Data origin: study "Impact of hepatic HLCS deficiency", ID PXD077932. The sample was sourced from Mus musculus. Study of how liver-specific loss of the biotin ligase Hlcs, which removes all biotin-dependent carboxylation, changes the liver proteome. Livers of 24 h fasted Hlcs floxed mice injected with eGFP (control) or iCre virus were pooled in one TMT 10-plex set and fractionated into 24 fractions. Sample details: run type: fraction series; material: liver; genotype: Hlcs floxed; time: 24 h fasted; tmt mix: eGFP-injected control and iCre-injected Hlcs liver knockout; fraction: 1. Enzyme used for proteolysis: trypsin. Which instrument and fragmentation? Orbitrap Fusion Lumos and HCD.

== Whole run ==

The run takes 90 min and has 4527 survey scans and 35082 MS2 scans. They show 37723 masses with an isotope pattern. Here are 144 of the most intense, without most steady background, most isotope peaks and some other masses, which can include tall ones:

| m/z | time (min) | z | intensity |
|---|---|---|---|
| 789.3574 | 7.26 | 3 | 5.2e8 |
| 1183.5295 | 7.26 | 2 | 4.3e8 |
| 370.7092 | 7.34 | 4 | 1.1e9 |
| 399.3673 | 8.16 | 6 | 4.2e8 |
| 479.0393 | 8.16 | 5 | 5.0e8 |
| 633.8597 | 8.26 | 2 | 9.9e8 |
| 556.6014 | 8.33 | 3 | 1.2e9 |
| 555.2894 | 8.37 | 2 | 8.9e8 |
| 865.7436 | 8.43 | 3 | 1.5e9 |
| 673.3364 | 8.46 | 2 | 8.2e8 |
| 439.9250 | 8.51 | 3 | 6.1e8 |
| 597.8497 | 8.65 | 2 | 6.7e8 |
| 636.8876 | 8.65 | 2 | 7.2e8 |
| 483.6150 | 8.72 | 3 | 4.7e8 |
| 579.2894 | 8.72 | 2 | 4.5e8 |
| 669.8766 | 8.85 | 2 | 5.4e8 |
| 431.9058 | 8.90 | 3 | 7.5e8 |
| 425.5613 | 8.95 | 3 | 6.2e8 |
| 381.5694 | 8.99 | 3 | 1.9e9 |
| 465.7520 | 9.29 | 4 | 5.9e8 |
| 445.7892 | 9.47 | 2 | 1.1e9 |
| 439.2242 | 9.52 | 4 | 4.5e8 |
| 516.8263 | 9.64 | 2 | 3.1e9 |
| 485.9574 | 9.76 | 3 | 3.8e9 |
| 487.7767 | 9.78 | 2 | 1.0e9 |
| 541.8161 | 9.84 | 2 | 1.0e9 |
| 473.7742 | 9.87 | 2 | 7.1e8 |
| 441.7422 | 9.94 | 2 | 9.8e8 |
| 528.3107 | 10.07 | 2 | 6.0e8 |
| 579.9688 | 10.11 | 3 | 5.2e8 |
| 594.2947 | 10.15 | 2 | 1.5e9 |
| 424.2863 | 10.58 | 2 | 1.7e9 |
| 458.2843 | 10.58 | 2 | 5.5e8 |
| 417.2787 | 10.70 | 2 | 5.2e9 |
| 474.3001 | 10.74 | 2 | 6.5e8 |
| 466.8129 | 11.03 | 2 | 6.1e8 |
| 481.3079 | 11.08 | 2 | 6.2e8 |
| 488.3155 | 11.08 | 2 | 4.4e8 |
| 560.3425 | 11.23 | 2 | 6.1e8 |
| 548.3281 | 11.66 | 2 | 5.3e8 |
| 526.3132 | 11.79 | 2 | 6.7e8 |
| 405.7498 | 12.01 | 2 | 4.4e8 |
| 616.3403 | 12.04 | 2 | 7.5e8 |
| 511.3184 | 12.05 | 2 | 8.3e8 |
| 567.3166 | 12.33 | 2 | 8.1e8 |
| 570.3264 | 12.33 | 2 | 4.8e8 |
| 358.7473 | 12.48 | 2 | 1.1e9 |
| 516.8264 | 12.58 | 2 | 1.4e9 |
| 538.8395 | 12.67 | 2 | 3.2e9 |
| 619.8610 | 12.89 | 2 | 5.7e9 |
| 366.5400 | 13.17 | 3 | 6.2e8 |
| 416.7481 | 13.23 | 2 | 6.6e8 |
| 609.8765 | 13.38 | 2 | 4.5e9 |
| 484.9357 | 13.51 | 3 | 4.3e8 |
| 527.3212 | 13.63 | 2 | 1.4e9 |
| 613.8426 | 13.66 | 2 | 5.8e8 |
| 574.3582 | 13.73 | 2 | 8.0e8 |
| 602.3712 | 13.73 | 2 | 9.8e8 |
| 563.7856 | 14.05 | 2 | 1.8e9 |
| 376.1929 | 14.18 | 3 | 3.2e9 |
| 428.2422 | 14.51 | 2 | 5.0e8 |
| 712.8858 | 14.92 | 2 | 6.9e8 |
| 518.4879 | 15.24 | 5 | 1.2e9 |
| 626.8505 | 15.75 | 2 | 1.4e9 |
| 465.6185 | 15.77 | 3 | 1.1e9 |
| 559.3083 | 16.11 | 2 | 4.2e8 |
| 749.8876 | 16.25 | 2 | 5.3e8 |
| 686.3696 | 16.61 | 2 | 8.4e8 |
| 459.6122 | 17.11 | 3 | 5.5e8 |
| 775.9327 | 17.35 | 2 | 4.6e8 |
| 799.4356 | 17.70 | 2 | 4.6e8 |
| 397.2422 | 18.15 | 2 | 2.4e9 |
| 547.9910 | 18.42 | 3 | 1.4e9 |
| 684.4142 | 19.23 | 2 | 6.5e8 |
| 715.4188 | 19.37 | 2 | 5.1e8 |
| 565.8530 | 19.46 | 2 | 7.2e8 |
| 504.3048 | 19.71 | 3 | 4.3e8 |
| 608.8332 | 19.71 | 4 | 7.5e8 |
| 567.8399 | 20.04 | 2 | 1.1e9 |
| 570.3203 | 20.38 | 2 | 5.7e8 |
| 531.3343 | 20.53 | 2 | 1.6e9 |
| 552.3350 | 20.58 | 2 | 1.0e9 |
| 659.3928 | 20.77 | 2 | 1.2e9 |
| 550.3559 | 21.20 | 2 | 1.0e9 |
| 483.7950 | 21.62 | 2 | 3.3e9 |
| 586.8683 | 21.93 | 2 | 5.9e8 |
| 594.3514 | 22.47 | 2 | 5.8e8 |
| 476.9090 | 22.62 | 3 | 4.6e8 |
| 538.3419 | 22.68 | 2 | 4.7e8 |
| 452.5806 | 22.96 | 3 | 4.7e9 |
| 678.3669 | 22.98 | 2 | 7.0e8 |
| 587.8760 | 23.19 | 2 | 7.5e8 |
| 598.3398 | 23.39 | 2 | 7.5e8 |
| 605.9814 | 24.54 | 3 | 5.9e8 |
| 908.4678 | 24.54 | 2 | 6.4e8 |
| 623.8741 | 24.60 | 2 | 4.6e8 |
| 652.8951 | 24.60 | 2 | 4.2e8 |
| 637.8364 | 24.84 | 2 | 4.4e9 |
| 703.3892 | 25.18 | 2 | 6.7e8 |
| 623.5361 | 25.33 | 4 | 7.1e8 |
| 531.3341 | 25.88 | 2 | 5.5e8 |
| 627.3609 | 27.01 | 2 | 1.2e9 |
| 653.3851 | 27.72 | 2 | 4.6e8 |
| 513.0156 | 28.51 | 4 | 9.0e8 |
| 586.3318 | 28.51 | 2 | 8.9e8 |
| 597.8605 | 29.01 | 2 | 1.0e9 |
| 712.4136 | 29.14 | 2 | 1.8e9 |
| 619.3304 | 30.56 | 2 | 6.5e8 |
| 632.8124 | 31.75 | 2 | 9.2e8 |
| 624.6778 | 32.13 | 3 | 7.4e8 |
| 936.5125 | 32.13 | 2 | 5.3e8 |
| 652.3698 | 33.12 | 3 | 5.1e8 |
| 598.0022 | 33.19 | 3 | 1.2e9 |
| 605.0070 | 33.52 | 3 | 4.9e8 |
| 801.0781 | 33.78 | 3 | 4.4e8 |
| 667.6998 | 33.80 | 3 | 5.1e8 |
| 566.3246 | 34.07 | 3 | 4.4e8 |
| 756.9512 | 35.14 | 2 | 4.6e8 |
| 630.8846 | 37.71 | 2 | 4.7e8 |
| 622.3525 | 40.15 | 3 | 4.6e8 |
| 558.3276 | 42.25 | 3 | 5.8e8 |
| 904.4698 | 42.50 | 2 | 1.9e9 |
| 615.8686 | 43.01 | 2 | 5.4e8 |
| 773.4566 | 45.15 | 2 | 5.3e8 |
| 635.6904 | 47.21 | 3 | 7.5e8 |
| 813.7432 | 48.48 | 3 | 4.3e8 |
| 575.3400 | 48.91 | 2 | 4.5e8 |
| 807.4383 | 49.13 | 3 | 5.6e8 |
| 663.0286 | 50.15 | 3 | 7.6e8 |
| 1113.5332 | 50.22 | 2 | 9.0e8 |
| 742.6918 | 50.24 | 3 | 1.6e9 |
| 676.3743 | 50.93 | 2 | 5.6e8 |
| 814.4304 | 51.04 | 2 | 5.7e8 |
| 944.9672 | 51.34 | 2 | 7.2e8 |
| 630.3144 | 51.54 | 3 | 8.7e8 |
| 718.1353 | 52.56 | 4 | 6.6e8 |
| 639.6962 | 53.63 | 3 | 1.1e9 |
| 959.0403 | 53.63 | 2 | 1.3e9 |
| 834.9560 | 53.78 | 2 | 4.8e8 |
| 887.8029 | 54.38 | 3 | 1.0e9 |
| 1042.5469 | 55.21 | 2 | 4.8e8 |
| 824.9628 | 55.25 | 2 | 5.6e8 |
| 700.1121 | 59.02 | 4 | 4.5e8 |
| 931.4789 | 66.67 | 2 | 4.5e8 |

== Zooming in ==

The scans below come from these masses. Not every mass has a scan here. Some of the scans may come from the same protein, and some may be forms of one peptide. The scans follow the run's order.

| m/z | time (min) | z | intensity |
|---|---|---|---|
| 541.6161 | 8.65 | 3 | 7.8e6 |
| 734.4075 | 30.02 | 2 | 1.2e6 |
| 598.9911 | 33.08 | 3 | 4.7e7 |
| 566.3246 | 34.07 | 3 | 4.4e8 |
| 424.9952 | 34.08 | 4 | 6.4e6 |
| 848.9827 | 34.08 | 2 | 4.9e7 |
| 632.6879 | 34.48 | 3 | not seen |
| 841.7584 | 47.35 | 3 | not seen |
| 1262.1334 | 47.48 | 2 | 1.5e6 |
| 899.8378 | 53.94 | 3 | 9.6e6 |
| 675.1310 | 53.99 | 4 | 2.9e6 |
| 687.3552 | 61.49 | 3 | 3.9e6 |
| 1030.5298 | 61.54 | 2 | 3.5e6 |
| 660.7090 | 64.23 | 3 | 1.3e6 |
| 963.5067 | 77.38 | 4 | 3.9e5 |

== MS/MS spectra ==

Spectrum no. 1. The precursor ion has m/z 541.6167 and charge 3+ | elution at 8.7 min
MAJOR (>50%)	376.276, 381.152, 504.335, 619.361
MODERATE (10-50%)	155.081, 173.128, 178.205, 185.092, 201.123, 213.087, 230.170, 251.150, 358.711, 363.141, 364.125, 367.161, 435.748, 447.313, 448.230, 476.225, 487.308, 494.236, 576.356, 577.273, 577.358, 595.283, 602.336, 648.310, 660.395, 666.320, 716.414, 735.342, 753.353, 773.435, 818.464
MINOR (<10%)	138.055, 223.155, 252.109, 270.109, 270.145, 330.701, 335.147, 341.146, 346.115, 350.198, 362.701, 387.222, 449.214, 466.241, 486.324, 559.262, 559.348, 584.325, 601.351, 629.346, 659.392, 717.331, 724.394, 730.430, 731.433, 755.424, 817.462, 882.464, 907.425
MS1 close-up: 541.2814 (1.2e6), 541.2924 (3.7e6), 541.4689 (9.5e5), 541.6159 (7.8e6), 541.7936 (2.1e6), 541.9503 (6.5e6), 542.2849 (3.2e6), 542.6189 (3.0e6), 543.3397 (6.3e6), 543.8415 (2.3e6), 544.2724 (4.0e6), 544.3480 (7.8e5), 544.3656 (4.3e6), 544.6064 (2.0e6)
Ion assignments:
376.276,y1+
504.335,y2+
619.361,y3+
716.414,y4+
358.711,y4++
773.435,y5+
387.222,y5++
435.748,y6++
381.152,b3+
494.236,b4+
595.283,b5+
666.320,b6+
753.353,b7+
907.425,b9+
486.324,y2-H2O+
487.308,y2-NH3+
601.351,y3-H2O+
602.336,y3-NH3+
350.198,y4-NH3++
755.424,y5-H2O+
363.141,b3-H2O+
364.125,b3-NH3+
476.225,b4-H2O+
577.273,b5-H2O+
648.310,b6-H2O+
735.342,b7-H2O+
466.241,a4+
155.081,internal PG
185.092,internal SP
213.087,internal PD
223.155,internal HL-CO
251.150,internal HL
252.109,internal NH
270.109,internal GPD
341.146,internal PDQ
367.161,internal PGPD
230.170,tag ion
Best hit: ENHLTASPGPDQK[TMT6plex]
ID confidence: 99%
Other candidates: none in contention

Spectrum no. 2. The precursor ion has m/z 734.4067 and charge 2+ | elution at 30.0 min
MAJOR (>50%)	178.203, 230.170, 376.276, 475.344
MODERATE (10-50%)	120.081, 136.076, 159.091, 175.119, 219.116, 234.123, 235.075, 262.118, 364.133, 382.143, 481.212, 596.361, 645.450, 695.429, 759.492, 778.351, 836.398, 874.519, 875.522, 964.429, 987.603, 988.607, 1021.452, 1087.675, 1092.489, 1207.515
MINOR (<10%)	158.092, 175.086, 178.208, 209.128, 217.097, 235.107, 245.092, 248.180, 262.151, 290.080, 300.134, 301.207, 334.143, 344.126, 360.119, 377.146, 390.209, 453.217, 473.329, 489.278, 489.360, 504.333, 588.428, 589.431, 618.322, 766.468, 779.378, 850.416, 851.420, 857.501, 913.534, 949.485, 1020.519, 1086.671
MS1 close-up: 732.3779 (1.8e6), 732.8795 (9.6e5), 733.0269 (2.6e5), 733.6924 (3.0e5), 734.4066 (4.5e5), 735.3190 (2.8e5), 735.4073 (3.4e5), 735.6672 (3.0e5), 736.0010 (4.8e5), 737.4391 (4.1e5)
Ion assignments:
376.276,y1+
475.344,y2+
588.428,y3+
645.450,y4+
759.492,y5+
874.519,y6+
987.603,y7+
1086.671,y8+
235.107,b2+
382.143,b3+
481.212,b4+
217.097,b2-H2O+
364.133,b3-H2O+
453.217,a4+
334.143,internal SM[Oxidation]V
120.081,F immonium
230.170,tag ion
Best hit: FSM[Oxidation]VIDNGIVK[TMT6plex]
ID confidence: 99%
Other candidates: none in contention

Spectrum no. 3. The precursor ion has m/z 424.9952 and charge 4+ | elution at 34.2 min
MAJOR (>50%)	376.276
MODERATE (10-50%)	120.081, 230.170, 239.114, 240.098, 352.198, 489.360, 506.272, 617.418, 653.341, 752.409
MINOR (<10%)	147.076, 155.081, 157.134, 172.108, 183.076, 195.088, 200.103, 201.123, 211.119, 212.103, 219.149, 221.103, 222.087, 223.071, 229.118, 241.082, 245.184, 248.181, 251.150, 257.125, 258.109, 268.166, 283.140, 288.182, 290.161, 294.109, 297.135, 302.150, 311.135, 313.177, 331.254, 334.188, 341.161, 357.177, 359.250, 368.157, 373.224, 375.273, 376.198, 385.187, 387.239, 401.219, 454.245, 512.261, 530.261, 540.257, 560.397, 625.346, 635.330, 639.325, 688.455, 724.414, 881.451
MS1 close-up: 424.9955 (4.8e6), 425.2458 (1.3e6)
Ion assignments:
376.276,y1+
489.360,y2+
245.184,y2++
560.397,y3+
617.418,y4+
688.455,y5+
239.114,b2+
352.198,b3+
506.272,b5+
653.341,b6+
752.409,b7+
881.451,b8+
359.250,y1-NH3+
221.103,b2-H2O+
334.188,b3-H2O+
635.330,b6-H2O+
211.119,a2+
625.346,a6+
724.414,a7+
155.081,internal PG
172.108,internal QA-CO
200.103,internal QA
201.123,internal VE-CO
229.118,internal VE
240.098,internal EQ-H2O
251.150,internal HL
257.125,internal QAG
258.109,internal EQ
268.166,internal LPG
302.150,internal PGF
357.177,internal VEQ
401.219,internal PGFV
530.261,internal PGFVE
120.081,F immonium
230.170,tag ion
Best hit: THLPGFVEQAGALK[TMT6plex]
ID confidence: 99%
Other candidates: none in contention

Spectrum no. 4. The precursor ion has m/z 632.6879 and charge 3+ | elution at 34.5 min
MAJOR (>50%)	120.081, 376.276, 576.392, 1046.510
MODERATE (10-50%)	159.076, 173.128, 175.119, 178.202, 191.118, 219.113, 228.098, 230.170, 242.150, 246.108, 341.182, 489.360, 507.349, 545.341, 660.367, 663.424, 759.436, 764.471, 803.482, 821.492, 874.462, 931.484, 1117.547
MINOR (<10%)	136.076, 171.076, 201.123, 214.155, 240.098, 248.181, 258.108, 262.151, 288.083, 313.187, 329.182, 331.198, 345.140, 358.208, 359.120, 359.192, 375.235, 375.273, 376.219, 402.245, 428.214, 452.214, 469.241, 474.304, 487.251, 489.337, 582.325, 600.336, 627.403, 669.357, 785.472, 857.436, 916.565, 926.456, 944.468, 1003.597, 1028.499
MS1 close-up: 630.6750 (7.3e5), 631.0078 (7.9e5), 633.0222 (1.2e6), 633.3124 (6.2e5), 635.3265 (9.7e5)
Ion assignments:
376.276,y1+
489.360,y2+
576.392,y3+
663.424,y4+
764.471,y5+
821.492,y6+
159.076,b2+
246.108,b3+
359.192,b4+
487.251,b5+
600.336,b6+
803.482,y6-H2O+
402.245,y6-H2O++
916.565,y7-H2O+
1003.597,y8-H2O+
228.098,b3-H2O+
341.182,b4-H2O+
469.241,b5-H2O+
582.325,b6-H2O+
669.357,b7-H2O+
857.436,b9-H2O+
944.468,b10-H2O+
331.198,a4+
329.182,internal SLQ
230.170,tag ion
Best hit: TGSLQLSSTSIGTSSLK[TMT6plex]
ID confidence: 99%
Other candidates: none in contention

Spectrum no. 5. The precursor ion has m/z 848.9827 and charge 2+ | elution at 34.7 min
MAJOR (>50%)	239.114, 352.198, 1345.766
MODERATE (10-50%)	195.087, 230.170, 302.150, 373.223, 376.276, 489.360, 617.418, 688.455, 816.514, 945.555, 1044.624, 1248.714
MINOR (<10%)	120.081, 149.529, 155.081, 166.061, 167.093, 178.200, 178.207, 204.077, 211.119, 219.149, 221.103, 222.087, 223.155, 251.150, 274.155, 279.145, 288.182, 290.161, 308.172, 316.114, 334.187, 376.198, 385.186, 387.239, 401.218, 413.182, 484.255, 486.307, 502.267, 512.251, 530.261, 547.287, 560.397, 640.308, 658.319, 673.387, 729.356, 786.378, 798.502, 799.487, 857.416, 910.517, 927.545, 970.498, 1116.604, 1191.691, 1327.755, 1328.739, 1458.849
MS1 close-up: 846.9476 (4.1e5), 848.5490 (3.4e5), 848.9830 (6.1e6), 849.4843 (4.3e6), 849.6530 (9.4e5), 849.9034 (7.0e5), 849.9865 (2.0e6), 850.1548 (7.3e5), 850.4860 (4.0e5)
The same neutral mass as scan 3, at another charge and at about the same time. Shared peaks include scan 3's b2+, b3+, y1+, y2+, y3+, y4+ and y5+.
Ion assignments:
376.276,y1+
489.360,y2+
560.397,y3+
617.418,y4+
688.455,y5+
816.514,y6+
945.555,y7+
1044.624,y8+
1191.691,y9+
1248.714,y10+
1345.766,y11+
673.387,y11++
1458.849,y12+
239.114,b2+
352.198,b3+
799.487,y6-NH3+
927.545,y7-H2O+
1327.755,y11-H2O+
1328.739,y11-NH3+
221.103,b2-H2O+
334.187,b3-H2O+
211.119,a2+
155.081,internal PG
223.155,internal HL-CO
251.150,internal HL
302.150,internal PGF
401.218,internal PGFV
530.261,internal PGFVE
658.319,internal PGFVEQ
120.081,F immonium
230.170,tag ion
Best hit: THLPGFVEQAGALK[TMT6plex]
ID confidence: 99%
Other candidates: none in contention

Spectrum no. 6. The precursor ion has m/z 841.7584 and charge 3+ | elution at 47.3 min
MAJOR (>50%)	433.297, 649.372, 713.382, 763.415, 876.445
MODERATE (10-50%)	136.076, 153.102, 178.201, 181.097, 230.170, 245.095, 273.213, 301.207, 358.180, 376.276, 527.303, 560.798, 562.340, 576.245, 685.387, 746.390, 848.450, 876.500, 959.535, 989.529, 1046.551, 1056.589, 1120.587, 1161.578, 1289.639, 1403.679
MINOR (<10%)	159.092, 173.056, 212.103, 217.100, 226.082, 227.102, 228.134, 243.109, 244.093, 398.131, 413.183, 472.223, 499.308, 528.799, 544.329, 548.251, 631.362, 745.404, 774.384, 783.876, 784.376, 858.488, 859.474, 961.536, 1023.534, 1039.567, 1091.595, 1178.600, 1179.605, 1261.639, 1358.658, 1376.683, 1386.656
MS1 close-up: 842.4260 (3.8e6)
Ion assignments:
376.276,y1+
433.297,y2+
562.340,y3+
649.372,y4+
763.415,y5+
876.500,y6+
1023.534,y7+
1120.587,y8+
560.798,y8++
301.207,b1+
527.303,b3+
713.382,b4+
876.445,b5+
989.529,b6+
1046.551,b7+
1161.578,b8+
1289.639,b9+
1403.679,b10+
544.329,y3-H2O+
631.362,y4-H2O+
745.404,y5-H2O+
746.390,y5-NH3+
858.488,y6-H2O+
859.474,y6-NH3+
959.535,y7-CH4SO+
1056.589,y8-CH4SO+
528.799,y8-CH4SO++
1386.656,b10-NH3+
273.213,a1+
499.308,a3+
685.387,a4+
848.450,a5+
961.536,a6+
1261.639,a9+
173.056,internal GD
212.103,internal NP
217.100,internal PM[Oxidation]-CO
227.102,internal PE
228.134,internal LN
243.109,internal QN
244.093,internal DQ
245.095,internal PM[Oxidation]
358.180,internal PM[Oxidation]L
413.183,internal PEW
472.223,internal NPM[Oxidation]L
576.245,internal PEWY
136.076,Y immonium
159.092,W immonium
230.170,tag ion
Best hit: [TMT6plex]-APEWYIGDQNPM[Oxidation]LNSEGK[TMT6plex]
ID confidence: 99%
Other candidates: none in contention

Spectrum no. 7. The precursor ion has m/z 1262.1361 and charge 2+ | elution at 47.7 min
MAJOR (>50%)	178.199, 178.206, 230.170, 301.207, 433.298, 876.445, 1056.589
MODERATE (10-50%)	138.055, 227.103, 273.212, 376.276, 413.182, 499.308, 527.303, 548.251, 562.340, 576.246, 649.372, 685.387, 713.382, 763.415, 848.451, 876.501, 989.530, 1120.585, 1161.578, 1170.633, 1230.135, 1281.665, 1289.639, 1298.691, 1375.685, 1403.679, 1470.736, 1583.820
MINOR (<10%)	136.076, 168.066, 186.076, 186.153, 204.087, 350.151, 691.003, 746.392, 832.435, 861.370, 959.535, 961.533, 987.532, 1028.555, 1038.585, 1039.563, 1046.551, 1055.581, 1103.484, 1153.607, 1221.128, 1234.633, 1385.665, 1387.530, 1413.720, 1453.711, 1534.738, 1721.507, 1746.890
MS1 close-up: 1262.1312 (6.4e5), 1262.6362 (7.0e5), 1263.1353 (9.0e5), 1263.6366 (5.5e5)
Same neutral mass as scan 6, in a different charge state and at about the same time. Recurring here: scan 6's b10+, y1+, y2+, y3+, y4+, y5+, y6+ and y8+.
Ion assignments:
376.276,y1+
433.298,y2+
562.340,y3+
649.372,y4+
763.415,y5+
876.501,y6+
1120.585,y8+
1234.633,y9+
1534.738,y12+
301.207,b1+
527.303,b3+
713.382,b4+
876.445,b5+
989.530,b6+
1046.551,b7+
1161.578,b8+
1289.639,b9+
1403.679,b10+
746.392,y5-NH3+
959.535,y7-CH4SO+
1056.589,y8-CH4SO+
1170.633,y9-CH4SO+
1298.691,y10-CH4SO+
1413.720,y11-CH4SO+
1470.736,y12-CH4SO+
1583.820,y13-CH4SO+
1746.890,y14-CH4SO+
1385.665,b10-H2O+
273.212,a1+
499.308,a3+
685.387,a4+
848.451,a5+
961.533,a6+
1375.685,a10+
1230.135,p-CH4SO++
227.103,internal PE
350.151,internal WY
413.182,internal PEW
576.246,internal PEWY
136.076,Y immonium
230.170,tag ion
Best hit: [TMT6plex]-APEWYIGDQNPM[Oxidation]LNSEGK[TMT6plex]
ID confidence: 99%
Other candidates: none in contention

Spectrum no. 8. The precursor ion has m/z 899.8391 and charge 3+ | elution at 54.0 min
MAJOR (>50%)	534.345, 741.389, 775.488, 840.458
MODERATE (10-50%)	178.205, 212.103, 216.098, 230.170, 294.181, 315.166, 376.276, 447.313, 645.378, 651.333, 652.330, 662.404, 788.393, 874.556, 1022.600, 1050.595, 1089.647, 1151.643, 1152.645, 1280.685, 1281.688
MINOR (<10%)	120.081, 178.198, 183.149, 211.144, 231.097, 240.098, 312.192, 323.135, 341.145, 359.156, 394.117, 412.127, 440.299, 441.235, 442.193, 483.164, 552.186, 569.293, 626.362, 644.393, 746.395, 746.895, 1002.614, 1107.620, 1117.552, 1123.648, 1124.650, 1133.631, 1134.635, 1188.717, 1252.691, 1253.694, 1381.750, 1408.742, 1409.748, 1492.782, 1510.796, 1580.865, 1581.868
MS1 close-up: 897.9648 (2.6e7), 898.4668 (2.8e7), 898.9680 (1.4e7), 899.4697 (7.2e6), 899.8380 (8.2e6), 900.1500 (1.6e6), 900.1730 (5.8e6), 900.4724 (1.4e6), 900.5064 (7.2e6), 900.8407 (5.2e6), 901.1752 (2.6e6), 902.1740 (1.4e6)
Ion assignments:
376.276,y1+
447.313,y2+
534.345,y3+
662.404,y4+
775.488,y5+
874.556,y6+
1002.614,y7+
1089.647,y8+
1188.717,y9+
440.299,b4+
626.362,b6+
741.389,b7+
840.458,b8+
1050.595,b10+
1151.643,b11+
1280.685,b12+
1408.742,b13+
644.393,y4-H2O+
1133.631,b11-H2O+
746.395,b14-H2O++
1022.600,a10+
1123.648,a11+
1252.691,a12+
183.149,internal PL-CO
211.144,internal PL
216.098,internal SQ
231.097,internal TE
294.181,internal PLT-H2O
312.192,internal PLT
315.166,internal VSQ
341.145,internal TEQ-H2O
359.156,internal TEQ
441.235,internal PLTE
569.293,internal PLTEQ
230.170,tag ion
746.895,b14-H2O++ isotope
1124.650,a11+ isotope
1152.645,b11+ isotope
1253.694,a12+ isotope
1281.688,b12+ isotope
1409.748,b13+ isotope
Best hit: VALRGEDVPLTEQTVSQVLQSAK[TMT6plex]
ID confidence: 99%
Other candidates: none in contention

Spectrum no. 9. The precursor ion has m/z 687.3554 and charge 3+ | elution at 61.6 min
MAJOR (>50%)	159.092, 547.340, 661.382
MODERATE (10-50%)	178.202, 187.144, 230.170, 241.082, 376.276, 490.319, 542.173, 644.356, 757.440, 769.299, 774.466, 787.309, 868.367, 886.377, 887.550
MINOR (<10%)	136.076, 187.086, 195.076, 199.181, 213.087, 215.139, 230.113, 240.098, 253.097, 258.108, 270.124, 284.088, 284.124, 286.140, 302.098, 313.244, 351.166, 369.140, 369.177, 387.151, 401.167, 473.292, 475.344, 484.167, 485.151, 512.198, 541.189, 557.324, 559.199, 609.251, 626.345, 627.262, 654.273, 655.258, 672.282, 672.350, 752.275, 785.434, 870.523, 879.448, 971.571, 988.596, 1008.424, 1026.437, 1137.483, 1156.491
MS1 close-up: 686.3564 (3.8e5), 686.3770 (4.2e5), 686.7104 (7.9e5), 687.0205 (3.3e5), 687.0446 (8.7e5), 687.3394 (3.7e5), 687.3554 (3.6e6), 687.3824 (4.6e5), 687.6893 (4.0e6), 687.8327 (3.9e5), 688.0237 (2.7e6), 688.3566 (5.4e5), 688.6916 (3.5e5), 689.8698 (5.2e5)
Ion assignments:
376.276,y1+
490.319,y2+
547.340,y3+
661.382,y4+
774.466,y5+
887.550,y6+
988.596,y7+
258.108,b2+
387.151,b3+
559.199,b5+
672.282,b6+
787.309,b7+
886.377,b8+
473.292,y2-NH3+
644.356,y4-NH3+
757.440,y5-NH3+
870.523,y6-NH3+
971.571,y7-NH3+
240.098,b2-H2O+
241.082,b2-NH3+
369.140,b3-H2O+
484.167,b4-H2O+
485.151,b4-NH3+
541.189,b5-H2O+
542.173,b5-NH3+
654.273,b6-H2O+
655.258,b6-NH3+
769.299,b7-H2O+
868.367,b8-H2O+
230.113,a2+
187.144,internal TL-CO
215.139,internal TL
284.088,internal EDG-H2O
286.140,internal DGI
302.098,internal EDG
401.167,internal DGID
159.092,W immonium
230.170,tag ion
Best hit: QEEDGIDVWTLLNGNK[TMT6plex]
ID confidence: 99%
Other candidates: none in contention

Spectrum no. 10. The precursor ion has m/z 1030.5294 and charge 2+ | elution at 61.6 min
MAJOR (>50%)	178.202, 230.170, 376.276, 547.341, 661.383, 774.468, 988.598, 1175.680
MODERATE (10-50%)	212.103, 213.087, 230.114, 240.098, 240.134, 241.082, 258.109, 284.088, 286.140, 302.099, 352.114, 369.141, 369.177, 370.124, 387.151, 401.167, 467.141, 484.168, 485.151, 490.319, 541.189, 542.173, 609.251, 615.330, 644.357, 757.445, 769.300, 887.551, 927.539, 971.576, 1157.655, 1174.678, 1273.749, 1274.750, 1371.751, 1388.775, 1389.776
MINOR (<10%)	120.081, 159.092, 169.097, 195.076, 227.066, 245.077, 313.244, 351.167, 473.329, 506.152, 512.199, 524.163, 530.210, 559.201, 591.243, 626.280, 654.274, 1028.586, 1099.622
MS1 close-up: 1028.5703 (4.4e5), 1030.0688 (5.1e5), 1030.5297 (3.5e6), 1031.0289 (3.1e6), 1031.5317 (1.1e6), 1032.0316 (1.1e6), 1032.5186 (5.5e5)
Same neutral mass as scan 9, in a different charge state and at about the same time. Shared peaks include that scan's b5+, y1+, y2+, y3+, y4+, y5+, y6+ and y7+.
Ion assignments:
376.276,y1+
490.319,y2+
547.341,y3+
661.383,y4+
774.468,y5+
887.551,y6+
988.598,y7+
1174.678,y8+
1273.749,y9+
1388.775,y10+
258.109,b2+
387.151,b3+
559.201,b5+
644.357,y4-NH3+
757.445,y5-NH3+
971.576,y7-NH3+
1157.655,y8-NH3+
1371.751,y10-NH3+
240.098,b2-H2O+
241.082,b2-NH3+
369.141,b3-H2O+
370.124,b3-NH3+
484.168,b4-H2O+
485.151,b4-NH3+
541.189,b5-H2O+
542.173,b5-NH3+
654.274,b6-H2O+
769.300,b7-H2O+
230.114,a2+
227.066,internal ED-H2O
245.077,internal ED
284.088,internal EDG-H2O
286.140,internal DGI
302.099,internal EDG
401.167,internal DGID
159.092,W immonium
230.170,tag ion
Best hit: QEEDGIDVWTLLNGNK[TMT6plex]
ID confidence: 99%
Other candidates: none in contention

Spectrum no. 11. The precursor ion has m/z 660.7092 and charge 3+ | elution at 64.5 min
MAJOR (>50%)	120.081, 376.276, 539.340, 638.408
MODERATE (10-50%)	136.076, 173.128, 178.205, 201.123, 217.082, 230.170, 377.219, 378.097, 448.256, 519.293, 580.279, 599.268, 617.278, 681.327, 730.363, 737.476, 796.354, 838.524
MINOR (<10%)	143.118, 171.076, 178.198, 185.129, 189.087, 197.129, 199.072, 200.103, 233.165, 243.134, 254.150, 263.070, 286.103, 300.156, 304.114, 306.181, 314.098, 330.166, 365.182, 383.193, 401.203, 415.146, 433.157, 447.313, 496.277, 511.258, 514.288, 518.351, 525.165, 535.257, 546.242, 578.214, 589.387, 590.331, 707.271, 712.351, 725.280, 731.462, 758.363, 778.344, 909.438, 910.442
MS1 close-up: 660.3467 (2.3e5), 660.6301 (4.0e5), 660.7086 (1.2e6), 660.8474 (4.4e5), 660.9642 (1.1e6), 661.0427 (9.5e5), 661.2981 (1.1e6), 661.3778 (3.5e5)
Ion assignments:
376.276,y1+
539.340,y2+
638.408,y3+
737.476,y4+
838.524,y5+
217.082,b2+
304.114,b3+
433.157,b4+
546.242,b5+
617.278,b6+
730.363,b7+
199.072,b2-H2O+
286.103,b3-H2O+
415.146,b4-H2O+
599.268,b6-H2O+
712.351,b7-H2O+
189.087,a2+
173.128,internal TV-CO
185.129,internal IA
201.123,internal TV
243.134,internal EI
300.156,internal LEG
330.166,internal SEI
401.203,internal SEIA
136.076,Y immonium
230.170,tag ion
Best hit: TDSEIALLEGLTVVYK[TMT6plex]
ID confidence: 99%
Other candidates: none in contention

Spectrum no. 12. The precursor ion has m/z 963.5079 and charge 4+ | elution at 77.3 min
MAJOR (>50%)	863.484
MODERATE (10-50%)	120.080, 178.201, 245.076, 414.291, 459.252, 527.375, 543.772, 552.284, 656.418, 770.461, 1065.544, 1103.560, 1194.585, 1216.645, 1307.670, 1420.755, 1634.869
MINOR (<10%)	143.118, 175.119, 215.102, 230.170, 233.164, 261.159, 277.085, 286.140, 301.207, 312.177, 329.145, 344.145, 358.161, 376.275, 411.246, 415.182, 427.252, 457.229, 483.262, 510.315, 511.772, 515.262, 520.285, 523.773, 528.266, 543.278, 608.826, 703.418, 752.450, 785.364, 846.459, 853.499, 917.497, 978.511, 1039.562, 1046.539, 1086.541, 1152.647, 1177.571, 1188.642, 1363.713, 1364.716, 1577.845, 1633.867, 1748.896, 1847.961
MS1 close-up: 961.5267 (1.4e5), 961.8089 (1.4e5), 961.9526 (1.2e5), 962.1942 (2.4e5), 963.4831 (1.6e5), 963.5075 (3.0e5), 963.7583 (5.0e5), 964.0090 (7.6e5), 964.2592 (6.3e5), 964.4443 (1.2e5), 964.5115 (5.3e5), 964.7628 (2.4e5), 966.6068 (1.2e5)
Ion assignments:
175.119,y1+
312.177,y2+
411.246,y3+
510.315,y4+
863.484,y7+
978.511,y8+
1065.544,y9+
1194.585,y10+
1307.670,y11+
1420.755,y12+
1633.867,y15+
1748.896,y16+
1847.961,y17+
301.207,b1+
414.291,b2+
527.375,b3+
656.418,b4+
770.461,b5+
917.497,b6+
1046.539,b7+
1103.560,b8+
1216.645,b9+
1363.713,b10+
846.459,y7-NH3+
752.450,b5-H2O+
853.499,b6-CH4SO+
1039.562,b8-CH4SO+
1086.541,b8-NH3+
1152.647,b9-CH4SO+
1188.642,a9+
215.102,internal VD
233.164,internal LF-CO
245.076,internal DE
261.159,internal LF
277.085,internal M[Oxidation]E
286.140,internal AVD
329.145,internal VDGG
344.145,internal VDE
358.161,internal DEI
415.182,internal AVDE
457.229,internal VDEI
120.080,F immonium
230.170,tag ion
1364.716,b10+ isotope
1634.869,y15+ isotope
Best hit: [TMT6plex]-ALLENM[Oxidation]EGLFLAVDEIVDGGVILESDPQQVVHR
ID confidence: 99%
Other candidates: none in contention

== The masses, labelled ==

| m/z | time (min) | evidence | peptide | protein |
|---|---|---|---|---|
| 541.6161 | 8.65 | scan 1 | ENHLTASPGPDQK[TMT6plex] | Cobll1 |
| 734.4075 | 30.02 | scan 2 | FSM[Oxidation]VIDNGIVK[TMT6plex] | Prdx5 |
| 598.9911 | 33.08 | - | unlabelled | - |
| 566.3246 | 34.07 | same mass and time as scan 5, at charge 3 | THLPGFVEQAGALK[TMT6plex] | Prdx5 |
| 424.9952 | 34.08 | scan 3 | THLPGFVEQAGALK[TMT6plex] | Prdx5 |
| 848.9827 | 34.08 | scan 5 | THLPGFVEQAGALK[TMT6plex] | Prdx5 |
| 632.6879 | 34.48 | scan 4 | TGSLQLSSTSIGTSSLK[TMT6plex] | Cobll1 |
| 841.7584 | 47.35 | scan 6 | [TMT6plex]-APEWYIGDQNPM[Oxidation]LNSEGK[TMT6plex] | Selenop |
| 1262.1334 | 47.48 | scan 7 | [TMT6plex]-APEWYIGDQNPM[Oxidation]LNSEGK[TMT6plex] | Selenop |
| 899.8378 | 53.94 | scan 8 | VALRGEDVPLTEQTVSQVLQSAK[TMT6plex] | Copz1 |
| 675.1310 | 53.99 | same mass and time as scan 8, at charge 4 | VALRGEDVPLTEQTVSQVLQSAK[TMT6plex] | Copz1 |
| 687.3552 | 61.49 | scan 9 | QEEDGIDVWTLLNGNK[TMT6plex] | Selenop |
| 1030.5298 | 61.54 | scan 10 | QEEDGIDVWTLLNGNK[TMT6plex] | Selenop |
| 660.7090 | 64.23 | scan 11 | TDSEIALLEGLTVVYK[TMT6plex] | Copz1 |
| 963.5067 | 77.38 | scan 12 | [TMT6plex]-ALLENM[Oxidation]EGLFLAVDEIVDGGVILESDPQQVVHR | Copz1 |

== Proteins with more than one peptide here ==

- Scans 1 and 4: 2 peptides of Cordon-bleu protein-like 1 (Cobll1, Q3UMF0). These scans cover residues 382-398 and 660-672 of its 1273 residues.
- Scans 2, 3 and 5: 2 peptides of Peroxiredoxin-5, mitochondrial (Prdx5, P99029). These scans cover residues 99-112 and 177-187 of its 210 residues.
- Scans 6, 7, 9 and 10: 2 peptides of Selenoprotein P (Selenop, P70274). These scans cover residues 31-48 and 116-131 of its 380 residues.
- Scans 8, 11 and 12: 3 peptides of Coatomer subunit zeta-1 (Copz1, P61924). These scans cover residues 55-70 and 113-168 of its 177 residues.